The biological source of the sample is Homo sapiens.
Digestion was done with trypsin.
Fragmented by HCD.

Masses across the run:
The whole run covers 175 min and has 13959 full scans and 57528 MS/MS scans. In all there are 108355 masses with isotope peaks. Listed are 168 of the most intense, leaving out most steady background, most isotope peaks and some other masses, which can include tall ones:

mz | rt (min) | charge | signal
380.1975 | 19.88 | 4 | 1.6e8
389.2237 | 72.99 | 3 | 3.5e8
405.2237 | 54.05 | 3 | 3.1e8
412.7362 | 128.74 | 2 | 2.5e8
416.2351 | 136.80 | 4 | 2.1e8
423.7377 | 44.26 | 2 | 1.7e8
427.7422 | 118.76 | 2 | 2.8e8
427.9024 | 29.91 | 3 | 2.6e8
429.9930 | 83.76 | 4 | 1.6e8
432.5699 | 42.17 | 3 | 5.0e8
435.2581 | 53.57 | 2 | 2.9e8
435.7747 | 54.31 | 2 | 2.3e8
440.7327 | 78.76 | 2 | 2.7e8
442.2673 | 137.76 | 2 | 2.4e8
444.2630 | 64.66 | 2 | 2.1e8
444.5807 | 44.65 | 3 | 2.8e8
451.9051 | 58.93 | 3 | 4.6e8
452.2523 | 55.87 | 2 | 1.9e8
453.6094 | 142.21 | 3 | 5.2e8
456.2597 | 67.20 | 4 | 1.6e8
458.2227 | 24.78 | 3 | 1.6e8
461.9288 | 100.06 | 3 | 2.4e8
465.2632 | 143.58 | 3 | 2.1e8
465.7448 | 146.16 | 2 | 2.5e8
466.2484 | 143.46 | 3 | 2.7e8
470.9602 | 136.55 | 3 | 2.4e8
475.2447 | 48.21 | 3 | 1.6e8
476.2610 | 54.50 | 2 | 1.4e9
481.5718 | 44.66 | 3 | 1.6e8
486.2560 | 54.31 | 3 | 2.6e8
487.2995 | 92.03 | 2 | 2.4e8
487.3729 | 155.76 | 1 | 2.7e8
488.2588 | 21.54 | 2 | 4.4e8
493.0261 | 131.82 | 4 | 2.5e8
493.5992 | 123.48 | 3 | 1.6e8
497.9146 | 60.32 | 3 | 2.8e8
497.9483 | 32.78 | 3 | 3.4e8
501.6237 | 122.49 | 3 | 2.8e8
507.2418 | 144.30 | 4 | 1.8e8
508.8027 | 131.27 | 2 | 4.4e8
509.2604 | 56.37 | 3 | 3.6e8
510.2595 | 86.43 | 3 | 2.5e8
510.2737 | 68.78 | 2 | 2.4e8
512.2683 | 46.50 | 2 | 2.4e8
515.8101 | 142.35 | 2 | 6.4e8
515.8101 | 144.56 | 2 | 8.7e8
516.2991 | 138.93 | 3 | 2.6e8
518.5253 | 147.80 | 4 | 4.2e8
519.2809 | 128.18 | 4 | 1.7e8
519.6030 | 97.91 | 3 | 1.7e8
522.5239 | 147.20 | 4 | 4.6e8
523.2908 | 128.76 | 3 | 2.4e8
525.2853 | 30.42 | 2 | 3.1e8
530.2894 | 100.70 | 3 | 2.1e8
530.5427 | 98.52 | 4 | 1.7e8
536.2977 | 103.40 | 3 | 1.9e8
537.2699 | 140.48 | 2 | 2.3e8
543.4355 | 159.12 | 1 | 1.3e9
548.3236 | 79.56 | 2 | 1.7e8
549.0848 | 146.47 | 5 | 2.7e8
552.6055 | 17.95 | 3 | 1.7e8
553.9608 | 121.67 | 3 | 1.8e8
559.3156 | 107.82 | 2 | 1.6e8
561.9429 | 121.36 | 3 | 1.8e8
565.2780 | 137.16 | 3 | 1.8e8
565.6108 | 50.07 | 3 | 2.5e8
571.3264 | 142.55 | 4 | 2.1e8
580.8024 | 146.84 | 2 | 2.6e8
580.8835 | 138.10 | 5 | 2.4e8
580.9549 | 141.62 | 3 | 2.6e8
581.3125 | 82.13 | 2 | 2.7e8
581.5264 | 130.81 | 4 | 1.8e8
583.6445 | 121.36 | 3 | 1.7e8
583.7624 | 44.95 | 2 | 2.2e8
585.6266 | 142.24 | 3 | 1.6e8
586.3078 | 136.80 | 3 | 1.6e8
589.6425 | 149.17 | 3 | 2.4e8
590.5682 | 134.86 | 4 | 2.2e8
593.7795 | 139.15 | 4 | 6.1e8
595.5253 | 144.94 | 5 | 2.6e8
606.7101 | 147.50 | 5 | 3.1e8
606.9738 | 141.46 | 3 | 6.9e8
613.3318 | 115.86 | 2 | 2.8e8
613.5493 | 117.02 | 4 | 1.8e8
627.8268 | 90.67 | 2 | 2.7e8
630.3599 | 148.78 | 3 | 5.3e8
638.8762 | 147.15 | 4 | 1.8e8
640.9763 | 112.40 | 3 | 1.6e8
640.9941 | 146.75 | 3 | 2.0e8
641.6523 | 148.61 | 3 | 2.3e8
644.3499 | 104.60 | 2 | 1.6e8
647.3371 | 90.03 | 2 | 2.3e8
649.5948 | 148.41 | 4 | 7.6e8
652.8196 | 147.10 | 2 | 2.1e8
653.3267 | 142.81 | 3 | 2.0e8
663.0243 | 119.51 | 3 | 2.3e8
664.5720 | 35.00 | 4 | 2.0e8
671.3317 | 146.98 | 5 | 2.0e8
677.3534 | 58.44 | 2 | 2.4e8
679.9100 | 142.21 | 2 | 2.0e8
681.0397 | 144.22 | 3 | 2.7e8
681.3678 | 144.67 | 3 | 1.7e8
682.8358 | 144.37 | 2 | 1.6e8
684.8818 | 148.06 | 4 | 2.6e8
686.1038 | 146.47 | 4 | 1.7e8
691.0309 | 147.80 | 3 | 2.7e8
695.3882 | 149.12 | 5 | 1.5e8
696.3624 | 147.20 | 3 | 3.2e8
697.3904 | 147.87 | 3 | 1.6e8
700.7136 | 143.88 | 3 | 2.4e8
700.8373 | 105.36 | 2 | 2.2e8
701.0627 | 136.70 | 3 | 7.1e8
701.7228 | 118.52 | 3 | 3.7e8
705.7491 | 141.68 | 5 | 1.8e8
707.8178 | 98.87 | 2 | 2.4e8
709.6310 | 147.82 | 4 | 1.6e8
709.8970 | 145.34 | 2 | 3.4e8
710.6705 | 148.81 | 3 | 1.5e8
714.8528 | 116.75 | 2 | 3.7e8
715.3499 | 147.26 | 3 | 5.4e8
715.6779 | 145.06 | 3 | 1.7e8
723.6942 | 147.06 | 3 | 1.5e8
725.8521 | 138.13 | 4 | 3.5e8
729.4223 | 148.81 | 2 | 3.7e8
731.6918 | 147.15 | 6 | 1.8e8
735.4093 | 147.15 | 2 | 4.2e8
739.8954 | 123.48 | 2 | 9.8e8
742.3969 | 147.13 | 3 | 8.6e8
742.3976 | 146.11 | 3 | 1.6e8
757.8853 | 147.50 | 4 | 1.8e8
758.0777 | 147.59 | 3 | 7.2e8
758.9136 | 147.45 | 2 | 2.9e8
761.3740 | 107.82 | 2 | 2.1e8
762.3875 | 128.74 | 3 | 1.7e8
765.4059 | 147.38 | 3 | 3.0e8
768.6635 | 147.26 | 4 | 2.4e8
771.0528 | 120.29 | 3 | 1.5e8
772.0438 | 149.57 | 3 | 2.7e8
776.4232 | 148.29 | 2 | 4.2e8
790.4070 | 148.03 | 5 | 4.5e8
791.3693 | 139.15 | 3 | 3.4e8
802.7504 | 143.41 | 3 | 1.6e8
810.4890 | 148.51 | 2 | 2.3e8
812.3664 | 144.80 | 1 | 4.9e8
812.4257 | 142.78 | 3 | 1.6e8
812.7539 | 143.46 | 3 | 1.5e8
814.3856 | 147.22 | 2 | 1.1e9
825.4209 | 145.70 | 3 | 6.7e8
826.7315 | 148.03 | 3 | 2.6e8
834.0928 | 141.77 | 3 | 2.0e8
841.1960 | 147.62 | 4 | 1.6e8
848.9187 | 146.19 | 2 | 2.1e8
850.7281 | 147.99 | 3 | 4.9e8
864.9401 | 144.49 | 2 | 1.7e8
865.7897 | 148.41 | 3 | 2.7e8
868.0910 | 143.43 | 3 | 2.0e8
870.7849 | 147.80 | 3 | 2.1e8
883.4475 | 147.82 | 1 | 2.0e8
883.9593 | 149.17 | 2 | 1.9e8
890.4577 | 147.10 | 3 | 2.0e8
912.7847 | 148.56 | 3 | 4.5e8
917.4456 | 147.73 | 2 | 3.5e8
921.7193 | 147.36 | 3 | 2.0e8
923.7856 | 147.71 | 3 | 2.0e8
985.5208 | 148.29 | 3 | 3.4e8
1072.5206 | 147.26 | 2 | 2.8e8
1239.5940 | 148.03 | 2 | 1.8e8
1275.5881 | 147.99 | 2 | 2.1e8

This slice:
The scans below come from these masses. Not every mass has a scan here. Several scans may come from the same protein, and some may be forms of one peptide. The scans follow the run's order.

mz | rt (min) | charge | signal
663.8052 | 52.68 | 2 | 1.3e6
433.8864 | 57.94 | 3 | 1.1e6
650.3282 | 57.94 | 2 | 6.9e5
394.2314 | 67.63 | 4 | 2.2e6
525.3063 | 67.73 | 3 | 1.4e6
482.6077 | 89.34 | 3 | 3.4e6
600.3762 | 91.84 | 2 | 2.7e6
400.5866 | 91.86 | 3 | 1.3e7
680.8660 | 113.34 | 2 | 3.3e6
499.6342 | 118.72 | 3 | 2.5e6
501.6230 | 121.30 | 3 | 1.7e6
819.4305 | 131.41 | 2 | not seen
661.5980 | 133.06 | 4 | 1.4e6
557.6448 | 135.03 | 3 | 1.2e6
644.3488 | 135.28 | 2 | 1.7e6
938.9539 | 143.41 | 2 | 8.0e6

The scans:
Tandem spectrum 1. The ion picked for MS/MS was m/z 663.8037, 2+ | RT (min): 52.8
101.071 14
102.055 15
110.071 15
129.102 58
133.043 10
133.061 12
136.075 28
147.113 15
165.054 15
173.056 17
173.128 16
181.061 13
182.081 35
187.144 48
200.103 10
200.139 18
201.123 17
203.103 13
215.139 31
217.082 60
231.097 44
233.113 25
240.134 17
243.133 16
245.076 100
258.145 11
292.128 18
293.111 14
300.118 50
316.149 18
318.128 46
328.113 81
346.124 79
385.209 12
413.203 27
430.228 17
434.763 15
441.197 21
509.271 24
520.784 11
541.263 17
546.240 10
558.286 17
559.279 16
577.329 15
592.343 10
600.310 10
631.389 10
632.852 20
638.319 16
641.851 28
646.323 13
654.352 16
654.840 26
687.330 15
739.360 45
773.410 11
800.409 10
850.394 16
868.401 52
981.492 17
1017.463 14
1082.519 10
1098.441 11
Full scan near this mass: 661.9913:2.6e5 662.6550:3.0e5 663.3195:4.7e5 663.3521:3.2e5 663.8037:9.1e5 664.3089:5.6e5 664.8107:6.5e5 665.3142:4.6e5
ID: DETLETEKAQY, very strong, 99%
Source protein: Alpha-centractin (ACTR1A, P61163)
Peak labels:
imm. Q	101.071
imm. E	102.055
imm. Y	136.075
y1	182.081
int TL-28	187.144
int AQ	200.103
int KA	200.139
int ET-28	203.103
int TL	215.139
a2	217.082
int ET	231.097
int EK-18	240.134
int LE	243.133
b2	245.076
int EK	258.145
y2-18	292.128
y2-17	293.111
a3	318.128
b3-18	328.113
b3	346.124
int TEKA	430.228
b4-18	441.197
y4	509.271
y5	638.319
y6	739.360
y7-18	850.394
y7	868.401
y8	981.492
b9	1017.463

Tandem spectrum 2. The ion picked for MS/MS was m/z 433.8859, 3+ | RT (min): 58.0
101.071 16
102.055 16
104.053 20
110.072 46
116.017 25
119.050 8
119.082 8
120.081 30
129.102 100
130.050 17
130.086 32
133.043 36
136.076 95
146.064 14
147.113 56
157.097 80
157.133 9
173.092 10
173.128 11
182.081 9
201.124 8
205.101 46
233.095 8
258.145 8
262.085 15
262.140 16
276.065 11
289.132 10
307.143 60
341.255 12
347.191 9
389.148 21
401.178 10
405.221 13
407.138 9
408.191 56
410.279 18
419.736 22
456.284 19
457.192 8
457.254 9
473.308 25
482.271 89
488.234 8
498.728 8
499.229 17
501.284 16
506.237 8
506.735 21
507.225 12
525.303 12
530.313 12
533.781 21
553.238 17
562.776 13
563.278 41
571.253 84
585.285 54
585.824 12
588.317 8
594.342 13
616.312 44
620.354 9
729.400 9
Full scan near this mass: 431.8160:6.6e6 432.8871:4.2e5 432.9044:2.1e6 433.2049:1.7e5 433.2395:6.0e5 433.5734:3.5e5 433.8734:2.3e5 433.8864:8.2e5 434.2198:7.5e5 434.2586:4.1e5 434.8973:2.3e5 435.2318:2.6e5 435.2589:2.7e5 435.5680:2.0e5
ID: KVIDC[+57.0215]LYTC[+57.0215]K, very strong, 99%
Source protein: Calsyntenin-1 (CLSTN1, O94985)
Peak labels:
y1-18	129.102
y1-17	130.086
imm. C(cam)	133.043
imm. Y	136.076
y1	147.113
y2-18	289.132
y2	307.143
b3	341.255
int IDC[+57.0215]	389.148
y3	408.191
b4	456.284
y4-18	553.238
y4	571.253
a5	588.317
b5	616.312
b6	729.400

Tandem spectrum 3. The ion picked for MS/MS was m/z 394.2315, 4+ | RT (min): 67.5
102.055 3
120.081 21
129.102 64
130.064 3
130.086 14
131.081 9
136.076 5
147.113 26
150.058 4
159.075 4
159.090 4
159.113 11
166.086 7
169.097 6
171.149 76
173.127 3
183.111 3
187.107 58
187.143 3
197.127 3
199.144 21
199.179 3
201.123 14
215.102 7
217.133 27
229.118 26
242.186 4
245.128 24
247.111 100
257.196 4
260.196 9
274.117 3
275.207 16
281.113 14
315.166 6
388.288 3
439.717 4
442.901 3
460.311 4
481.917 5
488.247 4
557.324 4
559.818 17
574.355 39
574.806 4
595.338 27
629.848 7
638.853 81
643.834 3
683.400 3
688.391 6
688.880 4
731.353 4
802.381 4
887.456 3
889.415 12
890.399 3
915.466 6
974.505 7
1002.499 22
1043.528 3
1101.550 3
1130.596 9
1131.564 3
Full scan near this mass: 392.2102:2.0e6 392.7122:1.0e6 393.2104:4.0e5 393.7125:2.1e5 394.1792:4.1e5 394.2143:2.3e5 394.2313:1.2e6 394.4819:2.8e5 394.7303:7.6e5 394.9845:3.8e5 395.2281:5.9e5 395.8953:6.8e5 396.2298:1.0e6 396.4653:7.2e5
ID: VVVSASTREWAIKK, very strong, 99%
Source protein: Large ribosomal subunit protein uL18m (MRPL18, Q9H0U6)
Peak labels:
imm. E	102.055
y1-18	129.102
y1-17	130.086
y1	147.113
imm. W	159.090
a2	171.149
b2	199.144
y2-18	257.196
y2	275.207
y3	388.288
y9^2	559.818
y10^2	595.338
y11-18^2	629.848
y11^2	638.853
y12^2	688.391

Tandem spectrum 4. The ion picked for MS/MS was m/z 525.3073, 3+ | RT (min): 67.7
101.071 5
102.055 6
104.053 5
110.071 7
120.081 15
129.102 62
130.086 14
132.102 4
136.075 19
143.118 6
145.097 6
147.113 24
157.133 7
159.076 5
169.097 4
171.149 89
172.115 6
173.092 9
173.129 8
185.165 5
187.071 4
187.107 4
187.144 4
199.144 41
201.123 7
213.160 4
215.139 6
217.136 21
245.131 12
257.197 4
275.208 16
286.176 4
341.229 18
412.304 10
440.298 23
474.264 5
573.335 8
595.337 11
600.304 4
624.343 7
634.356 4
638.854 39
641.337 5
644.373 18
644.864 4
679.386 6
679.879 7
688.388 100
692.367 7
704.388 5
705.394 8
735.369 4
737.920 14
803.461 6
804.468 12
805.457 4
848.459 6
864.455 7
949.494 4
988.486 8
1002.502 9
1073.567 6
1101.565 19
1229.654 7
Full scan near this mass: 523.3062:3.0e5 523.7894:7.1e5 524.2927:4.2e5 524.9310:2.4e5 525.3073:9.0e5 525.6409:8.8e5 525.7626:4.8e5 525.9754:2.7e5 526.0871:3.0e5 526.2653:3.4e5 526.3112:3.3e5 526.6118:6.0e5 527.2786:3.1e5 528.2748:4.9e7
The same neutral mass as scan 3, at another charge and at about the same time. Shared peaks include that scan's b2, y1, y2, y10^2, y11^2 and y12^2.
ID: VVVSASTREWAIKK, very strong, 99%
Source protein: Large ribosomal subunit protein uL18m (MRPL18, Q9H0U6)
Peak labels:
imm. E	102.055
y1-18	129.102
y1-17	130.086
y1	147.113
int SA	159.076
int VS-18	169.097
a2	171.149
int VS	187.107
b2	199.144
y2-18	257.197
y2	275.208
int VVS	286.176
y10^2	595.337
y11^2	638.854
y12-18^2	679.386
y12-17^2	679.879
y12^2	688.388
b13-18^2	705.394
y13^2	737.920

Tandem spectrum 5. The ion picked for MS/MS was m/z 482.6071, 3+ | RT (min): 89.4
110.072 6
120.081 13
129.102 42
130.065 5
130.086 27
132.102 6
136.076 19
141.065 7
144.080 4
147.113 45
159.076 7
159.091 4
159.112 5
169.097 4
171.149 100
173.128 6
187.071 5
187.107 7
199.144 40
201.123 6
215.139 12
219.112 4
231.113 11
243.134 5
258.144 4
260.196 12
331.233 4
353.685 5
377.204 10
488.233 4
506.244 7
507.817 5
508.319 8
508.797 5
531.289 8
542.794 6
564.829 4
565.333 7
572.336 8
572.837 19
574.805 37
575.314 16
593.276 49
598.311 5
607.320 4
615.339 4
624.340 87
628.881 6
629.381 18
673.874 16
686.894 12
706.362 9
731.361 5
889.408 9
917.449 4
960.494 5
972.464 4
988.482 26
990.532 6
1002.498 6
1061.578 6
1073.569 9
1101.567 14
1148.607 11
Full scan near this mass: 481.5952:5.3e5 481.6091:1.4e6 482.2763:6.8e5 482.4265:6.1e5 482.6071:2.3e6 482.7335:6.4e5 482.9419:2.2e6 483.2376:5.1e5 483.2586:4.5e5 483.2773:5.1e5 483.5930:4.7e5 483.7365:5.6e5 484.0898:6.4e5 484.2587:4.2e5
Against scan 3, this peptide measures about 128.10 Da lighter. Recurring here: scan 3's b2 and y1. Shifted by that mass, divided by the ion's charge: scan 3's y3 to 260.196 (y2 here), y10^2 to 531.289 (y9^2 here), y11^2 to 574.805 (y10^2 here), y12^2 to 624.340 (y11^2 here).
ID: VVVSASTREWAIK, very strong, 99%
Source protein: Large ribosomal subunit protein uL18m (MRPL18, Q9H0U6)
Peak labels:
y1-18	129.102
y1-17	130.086
int SA-18	141.065
y1	147.113
int SA	159.076
imm. W	159.091
int VS-28	159.112
int VS-18	169.097
a2	171.149
int VS	187.107
b2	199.144
int VSA	258.144
y2	260.196
y3	331.233
y9^2	531.289
y10^2	574.805
y11-18^2	615.339
y11^2	624.340
y12^2	673.874
y8	990.532
y9	1061.578
y10	1148.607

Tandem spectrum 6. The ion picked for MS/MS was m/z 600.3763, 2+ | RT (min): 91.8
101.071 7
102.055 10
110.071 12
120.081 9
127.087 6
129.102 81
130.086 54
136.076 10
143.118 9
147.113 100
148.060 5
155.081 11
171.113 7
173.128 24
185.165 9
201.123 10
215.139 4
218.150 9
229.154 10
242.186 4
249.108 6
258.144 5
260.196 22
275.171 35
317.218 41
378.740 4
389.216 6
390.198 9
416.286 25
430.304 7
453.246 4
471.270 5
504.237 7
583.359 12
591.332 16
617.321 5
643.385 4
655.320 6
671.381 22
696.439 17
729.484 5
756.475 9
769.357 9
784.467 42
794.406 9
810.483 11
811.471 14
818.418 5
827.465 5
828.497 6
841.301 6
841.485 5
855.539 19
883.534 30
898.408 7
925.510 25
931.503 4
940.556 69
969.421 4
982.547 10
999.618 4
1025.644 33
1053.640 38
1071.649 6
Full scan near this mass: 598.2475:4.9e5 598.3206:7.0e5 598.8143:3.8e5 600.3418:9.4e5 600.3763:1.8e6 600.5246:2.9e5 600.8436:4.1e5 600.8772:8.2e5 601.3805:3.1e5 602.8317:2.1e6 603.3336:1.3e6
ID: SINRSLIVGLK, very strong, 99%
Source protein: Protein-glutamine gamma-glutamyltransferase 2 (TGM2, P21980)
Peak labels:
y1-18	129.102
y1-17	130.086
int GL-28	143.118
y1	147.113
int GL	171.113
a2	173.128
b2	201.123
y2-18	242.186
y2	260.196
y3	317.218
y4	416.286
b4	471.270
a6	643.385
b6	671.381
y7	729.484
a7	756.475
b7	784.467
a8	855.539
b8	883.534
b9	940.556
a10	1025.644
b10	1053.640

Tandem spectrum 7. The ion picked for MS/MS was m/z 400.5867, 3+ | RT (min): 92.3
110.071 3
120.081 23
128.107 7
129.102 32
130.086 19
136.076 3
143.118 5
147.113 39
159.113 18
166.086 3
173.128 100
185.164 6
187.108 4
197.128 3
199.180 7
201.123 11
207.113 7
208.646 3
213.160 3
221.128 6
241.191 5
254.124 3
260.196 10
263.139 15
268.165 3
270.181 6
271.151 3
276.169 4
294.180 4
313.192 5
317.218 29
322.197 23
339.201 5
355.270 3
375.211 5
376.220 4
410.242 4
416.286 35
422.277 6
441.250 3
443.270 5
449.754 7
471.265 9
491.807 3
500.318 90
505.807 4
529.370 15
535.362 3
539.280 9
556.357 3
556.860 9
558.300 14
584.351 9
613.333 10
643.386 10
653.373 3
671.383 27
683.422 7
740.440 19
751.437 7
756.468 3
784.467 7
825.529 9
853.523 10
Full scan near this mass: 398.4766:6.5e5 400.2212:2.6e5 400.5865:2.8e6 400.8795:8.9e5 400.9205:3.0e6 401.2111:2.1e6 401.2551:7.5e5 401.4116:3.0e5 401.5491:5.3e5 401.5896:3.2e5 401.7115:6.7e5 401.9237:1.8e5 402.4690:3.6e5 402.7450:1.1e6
Same neutral mass as scan 6, at another charge. Recurring here: scan 6's b2, b4, b6, b7, y1, y2, y3 and y4.
ID: SINRSLIVGLK, very strong, 99%
Source protein: Protein-glutamine gamma-glutamyltransferase 2 (TGM2, P21980)
Peak labels:
y1-18	129.102
y1-17	130.086
y1	147.113
y3^2	159.113
a2	173.128
int IV-28	185.164
b2	201.123
y4^2	208.646
int IV	213.160
y2	260.196
int IVG	270.181
int NR	271.151
y3	317.218
y4	416.286
a4	443.270
b4	471.265
y9-17^2	491.807
y9^2	500.318
y5	529.370
y10^2	556.860
b5	558.300
a6	643.386
b6-18	653.373
b6	671.383
a7	756.468
b7	784.467

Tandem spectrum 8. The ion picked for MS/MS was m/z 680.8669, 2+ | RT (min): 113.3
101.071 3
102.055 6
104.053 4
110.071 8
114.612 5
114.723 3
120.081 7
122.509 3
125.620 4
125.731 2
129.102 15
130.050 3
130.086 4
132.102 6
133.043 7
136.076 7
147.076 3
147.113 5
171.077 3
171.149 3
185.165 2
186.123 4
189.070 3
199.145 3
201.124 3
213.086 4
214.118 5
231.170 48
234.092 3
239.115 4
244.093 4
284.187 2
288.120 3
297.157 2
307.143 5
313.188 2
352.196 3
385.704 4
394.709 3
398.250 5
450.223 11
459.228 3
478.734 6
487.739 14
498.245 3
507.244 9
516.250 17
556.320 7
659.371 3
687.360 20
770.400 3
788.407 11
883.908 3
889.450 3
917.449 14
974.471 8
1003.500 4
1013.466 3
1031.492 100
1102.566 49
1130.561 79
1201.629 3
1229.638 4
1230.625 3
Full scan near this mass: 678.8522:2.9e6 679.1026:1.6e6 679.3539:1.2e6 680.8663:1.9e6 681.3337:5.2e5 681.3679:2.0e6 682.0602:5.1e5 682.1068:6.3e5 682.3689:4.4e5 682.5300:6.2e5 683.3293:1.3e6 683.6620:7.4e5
ID: RLQSAMTEGGVVL, very strong, 99%
Source protein: Large ribosomal subunit protein uL18m (MRPL18, Q9H0U6)
Peak labels:
imm. Q	101.071
imm. E	102.055
imm. M	104.053
y1	132.102
int VV-28	171.149
int VV	199.145
int GGV	214.118
y2	231.170
int EGG	244.093
int TEG	288.120
int GGVV	313.188
b7-18^2	385.704
b7^2	394.709
b3	398.250
b8-18^2	450.223
b8^2	459.228
b9-18^2	478.734
b9^2	487.739
b10-18^2	507.244
b10^2	516.250
b5	556.320
b6	687.360
b7-18	770.400
b7	788.407
a8	889.450
b8	917.449
b9	974.471
a10	1003.500
b10	1031.492
a11	1102.566
b11	1130.561
a12	1201.629
b12	1229.638

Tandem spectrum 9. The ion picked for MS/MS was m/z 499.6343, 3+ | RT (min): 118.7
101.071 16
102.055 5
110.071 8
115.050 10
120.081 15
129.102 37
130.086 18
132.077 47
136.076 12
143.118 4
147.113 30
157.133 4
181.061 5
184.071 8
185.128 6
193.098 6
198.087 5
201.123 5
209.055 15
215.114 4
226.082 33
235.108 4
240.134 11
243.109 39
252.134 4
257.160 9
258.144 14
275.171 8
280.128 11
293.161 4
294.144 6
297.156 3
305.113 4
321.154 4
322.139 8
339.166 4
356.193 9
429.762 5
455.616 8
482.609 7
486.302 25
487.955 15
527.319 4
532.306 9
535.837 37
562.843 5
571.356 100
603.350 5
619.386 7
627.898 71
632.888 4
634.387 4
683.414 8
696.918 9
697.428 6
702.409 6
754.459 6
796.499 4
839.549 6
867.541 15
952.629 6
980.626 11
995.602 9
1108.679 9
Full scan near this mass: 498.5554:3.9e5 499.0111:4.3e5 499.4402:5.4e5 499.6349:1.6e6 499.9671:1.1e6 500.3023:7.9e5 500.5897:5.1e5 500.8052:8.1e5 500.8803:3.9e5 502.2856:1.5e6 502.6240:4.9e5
ID: NQLAVLRVAGSLQK, very strong, 99%
Source protein: Charged multivesicular body protein 3 (CHMP3, Q9Y3E7)
Peak labels:
imm. Q	101.071
y1-18	129.102
y1-17	130.086
y1	147.113
int LA-28	157.133
int LA	185.128
int SL	201.123
a2	215.114
b2-17	226.082
b2	243.109
y2-18	257.160
y2-17	258.144
y2	275.171
b3-17	339.166
b3	356.193
y8^2	429.762
y9^2	486.302
y10-17^2	527.319
y5	532.306
y10^2	535.837
y11-17^2	562.843
y11^2	571.356
y6	603.350
y12-17^2	619.386
y12^2	627.898
y13-17^2	683.414
y7	702.409

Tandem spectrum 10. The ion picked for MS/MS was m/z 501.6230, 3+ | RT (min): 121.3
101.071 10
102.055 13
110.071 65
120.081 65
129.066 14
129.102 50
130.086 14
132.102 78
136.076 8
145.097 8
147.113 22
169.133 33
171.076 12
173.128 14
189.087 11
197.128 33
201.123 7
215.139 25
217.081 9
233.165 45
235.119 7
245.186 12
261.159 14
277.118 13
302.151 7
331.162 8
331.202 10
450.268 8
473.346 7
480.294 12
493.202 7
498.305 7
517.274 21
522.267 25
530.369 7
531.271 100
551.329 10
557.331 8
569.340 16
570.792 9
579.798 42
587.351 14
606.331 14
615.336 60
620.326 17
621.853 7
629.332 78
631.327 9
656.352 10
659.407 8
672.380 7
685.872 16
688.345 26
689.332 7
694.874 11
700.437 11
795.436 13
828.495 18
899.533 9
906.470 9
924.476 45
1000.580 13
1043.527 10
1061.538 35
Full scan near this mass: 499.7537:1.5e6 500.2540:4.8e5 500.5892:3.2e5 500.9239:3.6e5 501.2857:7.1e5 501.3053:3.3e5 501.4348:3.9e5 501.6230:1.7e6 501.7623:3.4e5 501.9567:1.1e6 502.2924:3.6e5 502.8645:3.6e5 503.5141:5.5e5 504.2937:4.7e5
ID: LFEITAGALGKAPSK, very strong, 99%
Source protein: Charged multivesicular body protein 3 (CHMP3, Q9Y3E7)
Peak labels:
imm. E	102.055
imm. F	120.081
y1-18	129.102
y1-17	130.086
y1	147.113
a2	233.165
b2	261.159
y3	331.202
y10^2	450.268
y12^2	557.331
y6-18	569.340
y6	587.351
y13^2	621.853
y7	700.437
y9	828.495
y10	899.533
y11	1000.580

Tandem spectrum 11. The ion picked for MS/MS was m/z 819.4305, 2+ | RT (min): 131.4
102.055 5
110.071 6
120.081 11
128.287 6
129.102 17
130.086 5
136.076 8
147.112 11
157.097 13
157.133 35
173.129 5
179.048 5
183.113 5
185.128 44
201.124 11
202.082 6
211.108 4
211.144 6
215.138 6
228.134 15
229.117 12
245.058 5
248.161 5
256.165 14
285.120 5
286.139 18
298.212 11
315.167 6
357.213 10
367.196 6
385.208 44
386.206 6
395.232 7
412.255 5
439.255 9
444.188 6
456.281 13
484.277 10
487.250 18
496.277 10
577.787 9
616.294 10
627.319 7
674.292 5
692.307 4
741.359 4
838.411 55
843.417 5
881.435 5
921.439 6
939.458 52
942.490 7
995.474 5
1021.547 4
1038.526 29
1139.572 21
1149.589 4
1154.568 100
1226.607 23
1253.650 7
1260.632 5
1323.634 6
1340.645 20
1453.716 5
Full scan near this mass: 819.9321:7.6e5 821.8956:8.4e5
ID: AIINSTVTPNMTFTK, very strong, 99%
Source protein: Homer protein homolog 3 (HOMER3, Q9NSC5)
Peak labels:
imm. F	120.081
y1-18	129.102
y1-17	130.086
y1	147.112
a2	157.133
int TV-28	173.129
int TV-18	183.113
b2	185.128
int TV	201.124
int NS	202.082
int IN	228.134
y2	248.161
b3	298.212
int INS	315.167
y3	395.232
b4	412.255
int TPNM	444.188
y4	496.277
y5	627.319
int PNMTFT	692.307
y6	741.359
y7	838.411
y8	939.458
y9	1038.526
y10	1139.572
y11	1226.607
y12-17	1323.634
y12	1340.645

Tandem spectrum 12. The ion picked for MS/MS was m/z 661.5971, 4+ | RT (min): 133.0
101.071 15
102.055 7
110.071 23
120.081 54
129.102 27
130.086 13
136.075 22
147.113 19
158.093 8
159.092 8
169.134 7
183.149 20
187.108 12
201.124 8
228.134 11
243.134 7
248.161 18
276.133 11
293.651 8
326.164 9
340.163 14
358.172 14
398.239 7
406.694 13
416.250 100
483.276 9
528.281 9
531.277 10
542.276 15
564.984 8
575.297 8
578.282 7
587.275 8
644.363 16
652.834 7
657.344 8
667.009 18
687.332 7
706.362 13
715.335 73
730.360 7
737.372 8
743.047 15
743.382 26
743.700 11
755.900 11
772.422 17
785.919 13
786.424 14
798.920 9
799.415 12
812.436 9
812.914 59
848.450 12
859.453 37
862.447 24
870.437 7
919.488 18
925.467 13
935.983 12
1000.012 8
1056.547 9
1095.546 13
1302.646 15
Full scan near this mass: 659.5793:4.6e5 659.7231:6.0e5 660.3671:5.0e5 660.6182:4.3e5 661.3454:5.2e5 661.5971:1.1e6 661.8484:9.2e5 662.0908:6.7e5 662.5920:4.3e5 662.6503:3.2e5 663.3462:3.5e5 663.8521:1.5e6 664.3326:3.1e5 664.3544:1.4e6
ID: [+43.0058]-STAREQPIFSTRAHVFQIDPATK, very weak, 35%
Source protein: Homer protein homolog 3 (HOMER3, Q9NSC5), if the peptide is right
Peak labels:
imm. Q	101.071
imm. E	102.055
imm. H	110.071
imm. F	120.081
y1-18	129.102
y1-17	130.086
y1	147.113
y2	248.161
y4-18	398.239
y4	416.250
y5	531.277
y6	644.363
precursor-17^4	657.344
b19^3	743.382
y7	772.422
y14^2	785.919
y14^2 iso1	786.424
b21^3	799.415
y15^2	859.453
y8	919.488

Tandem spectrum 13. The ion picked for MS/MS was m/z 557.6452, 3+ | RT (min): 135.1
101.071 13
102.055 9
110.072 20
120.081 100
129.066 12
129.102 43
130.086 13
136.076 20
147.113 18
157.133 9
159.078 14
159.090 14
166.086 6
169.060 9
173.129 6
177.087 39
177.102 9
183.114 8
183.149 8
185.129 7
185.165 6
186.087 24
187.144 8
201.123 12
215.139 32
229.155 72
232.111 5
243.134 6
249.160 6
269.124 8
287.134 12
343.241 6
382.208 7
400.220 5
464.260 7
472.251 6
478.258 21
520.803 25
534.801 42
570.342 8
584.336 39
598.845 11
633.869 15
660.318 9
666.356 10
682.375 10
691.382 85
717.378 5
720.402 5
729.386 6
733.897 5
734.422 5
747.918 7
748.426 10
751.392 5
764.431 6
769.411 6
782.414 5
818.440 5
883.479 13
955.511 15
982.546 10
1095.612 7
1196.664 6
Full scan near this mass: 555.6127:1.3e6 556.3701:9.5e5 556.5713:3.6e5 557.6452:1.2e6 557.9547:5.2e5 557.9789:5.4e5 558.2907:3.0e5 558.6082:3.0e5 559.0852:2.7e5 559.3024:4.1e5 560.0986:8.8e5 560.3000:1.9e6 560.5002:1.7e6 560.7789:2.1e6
ID: GQTLVYRHIVVDLSA, very strong, 99%
Source protein: Leucine-rich repeat LGI family member 3 (LGI3, Q8N145)
Peak labels:
imm. Q	101.071
imm. H	110.072
imm. Y	136.076
y2-18	159.078
b2-17	169.060
int LS-28	173.129
y2	177.087
int LS-18	183.114
b2	186.087
int TL-28	187.144
int LS	201.123
int TL	215.139
b3-18	269.124
b3	287.134
b4-18	382.208
b4	400.220
b8^2	478.258
b9^2	534.801
b10^2	584.336
b11^2	633.869
b12-18^2	682.375
b12^2	691.382
y13-18^2	734.422
b13^2	747.918
b13^2 iso1	748.426
b8	955.511

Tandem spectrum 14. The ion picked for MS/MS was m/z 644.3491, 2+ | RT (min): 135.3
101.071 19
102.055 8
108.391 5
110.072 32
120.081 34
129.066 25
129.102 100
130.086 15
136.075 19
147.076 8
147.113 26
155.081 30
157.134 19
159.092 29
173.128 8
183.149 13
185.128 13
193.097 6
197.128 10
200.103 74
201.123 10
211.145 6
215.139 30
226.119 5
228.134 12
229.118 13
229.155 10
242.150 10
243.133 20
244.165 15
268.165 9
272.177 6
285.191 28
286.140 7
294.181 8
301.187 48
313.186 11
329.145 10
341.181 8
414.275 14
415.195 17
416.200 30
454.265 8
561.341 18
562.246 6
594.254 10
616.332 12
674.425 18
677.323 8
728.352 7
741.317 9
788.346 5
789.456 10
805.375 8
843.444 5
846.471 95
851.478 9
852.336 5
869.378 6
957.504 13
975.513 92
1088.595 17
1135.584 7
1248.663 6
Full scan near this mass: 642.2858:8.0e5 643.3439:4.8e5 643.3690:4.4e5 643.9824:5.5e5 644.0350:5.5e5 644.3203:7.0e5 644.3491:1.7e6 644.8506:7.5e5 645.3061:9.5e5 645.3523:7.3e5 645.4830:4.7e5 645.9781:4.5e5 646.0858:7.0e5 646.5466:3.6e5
ID: AGALEGDIFIGPK, moderate, 75% / AGALEGDLFIGPK, very weak, 25%
Leucine and isoleucine cannot be told apart here.
Source protein: Alpha-centractin (ACTR1A, P61163) (or a close relative)
Peak labels for the first candidate:
a2	101.071
imm. E	102.055
imm. F	120.081
b2	129.066
y1-18	129.102
y1-17	130.086
y1	147.113
int GP	155.081
int AL-28	157.134
int AL	185.128
b3	200.103
int DI-28	201.123
int LE-28	215.139
int DI	229.118
int GAL	242.150
int LE	243.133
y2	244.165
int IGP	268.165
a4	285.191
int GDI	286.140
y3	301.187
b4	313.186
y4	414.275
y5	561.341
y6	674.425
y7	789.456
y8	846.471
y9-18	957.504
y9	975.513
y10	1088.595

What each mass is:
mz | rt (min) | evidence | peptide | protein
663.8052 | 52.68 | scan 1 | DETLETEKAQY | ACTR1A
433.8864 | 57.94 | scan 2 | KVIDC[+57.0215]LYTC[+57.0215]K | CLSTN1
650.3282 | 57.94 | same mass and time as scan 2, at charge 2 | KVIDC[+57.0215]LYTC[+57.0215]K | CLSTN1
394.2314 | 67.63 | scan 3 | VVVSASTREWAIKK | MRPL18
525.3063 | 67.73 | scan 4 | VVVSASTREWAIKK | MRPL18
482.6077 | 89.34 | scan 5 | VVVSASTREWAIK | MRPL18
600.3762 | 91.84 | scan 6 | SINRSLIVGLK | TGM2
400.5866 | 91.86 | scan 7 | SINRSLIVGLK | TGM2
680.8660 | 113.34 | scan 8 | RLQSAMTEGGVVL | MRPL18
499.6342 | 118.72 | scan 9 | NQLAVLRVAGSLQK | CHMP3
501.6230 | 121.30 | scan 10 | LFEITAGALGKAPSK | CHMP3
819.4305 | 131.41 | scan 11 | AIINSTVTPNMTFTK | HOMER3
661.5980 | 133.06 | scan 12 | [+43.0058]-STAREQPIFSTRAHVFQIDPATK (only a guess) | HOMER3, if the peptide is right
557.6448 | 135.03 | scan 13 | GQTLVYRHIVVDLSA | LGI3
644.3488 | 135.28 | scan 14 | AGALEGDIFIGPK (I or L uncertain) | ACTR1A (or a close relative)
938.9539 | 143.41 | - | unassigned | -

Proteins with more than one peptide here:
- Scans 1 and 14: 2 peptides of Alpha-centractin (ACTR1A, P61163). These scans cover residues 49-61 and 231-241 of its 376 residues. 1 of the peptides could also come from a close relative.
- Scans 3, 4, 5 and 8: 3 peptides of Large ribosomal subunit protein uL18m (MRPL18, Q9H0U6). These scans cover residues 101-114 and 160-172 of its 180 residues.
- Scans 9 and 10: 2 peptides of Charged multivesicular body protein 3 (CHMP3, Q9Y3E7). These scans cover residues 93-106 and 169-183 of its 222 residues.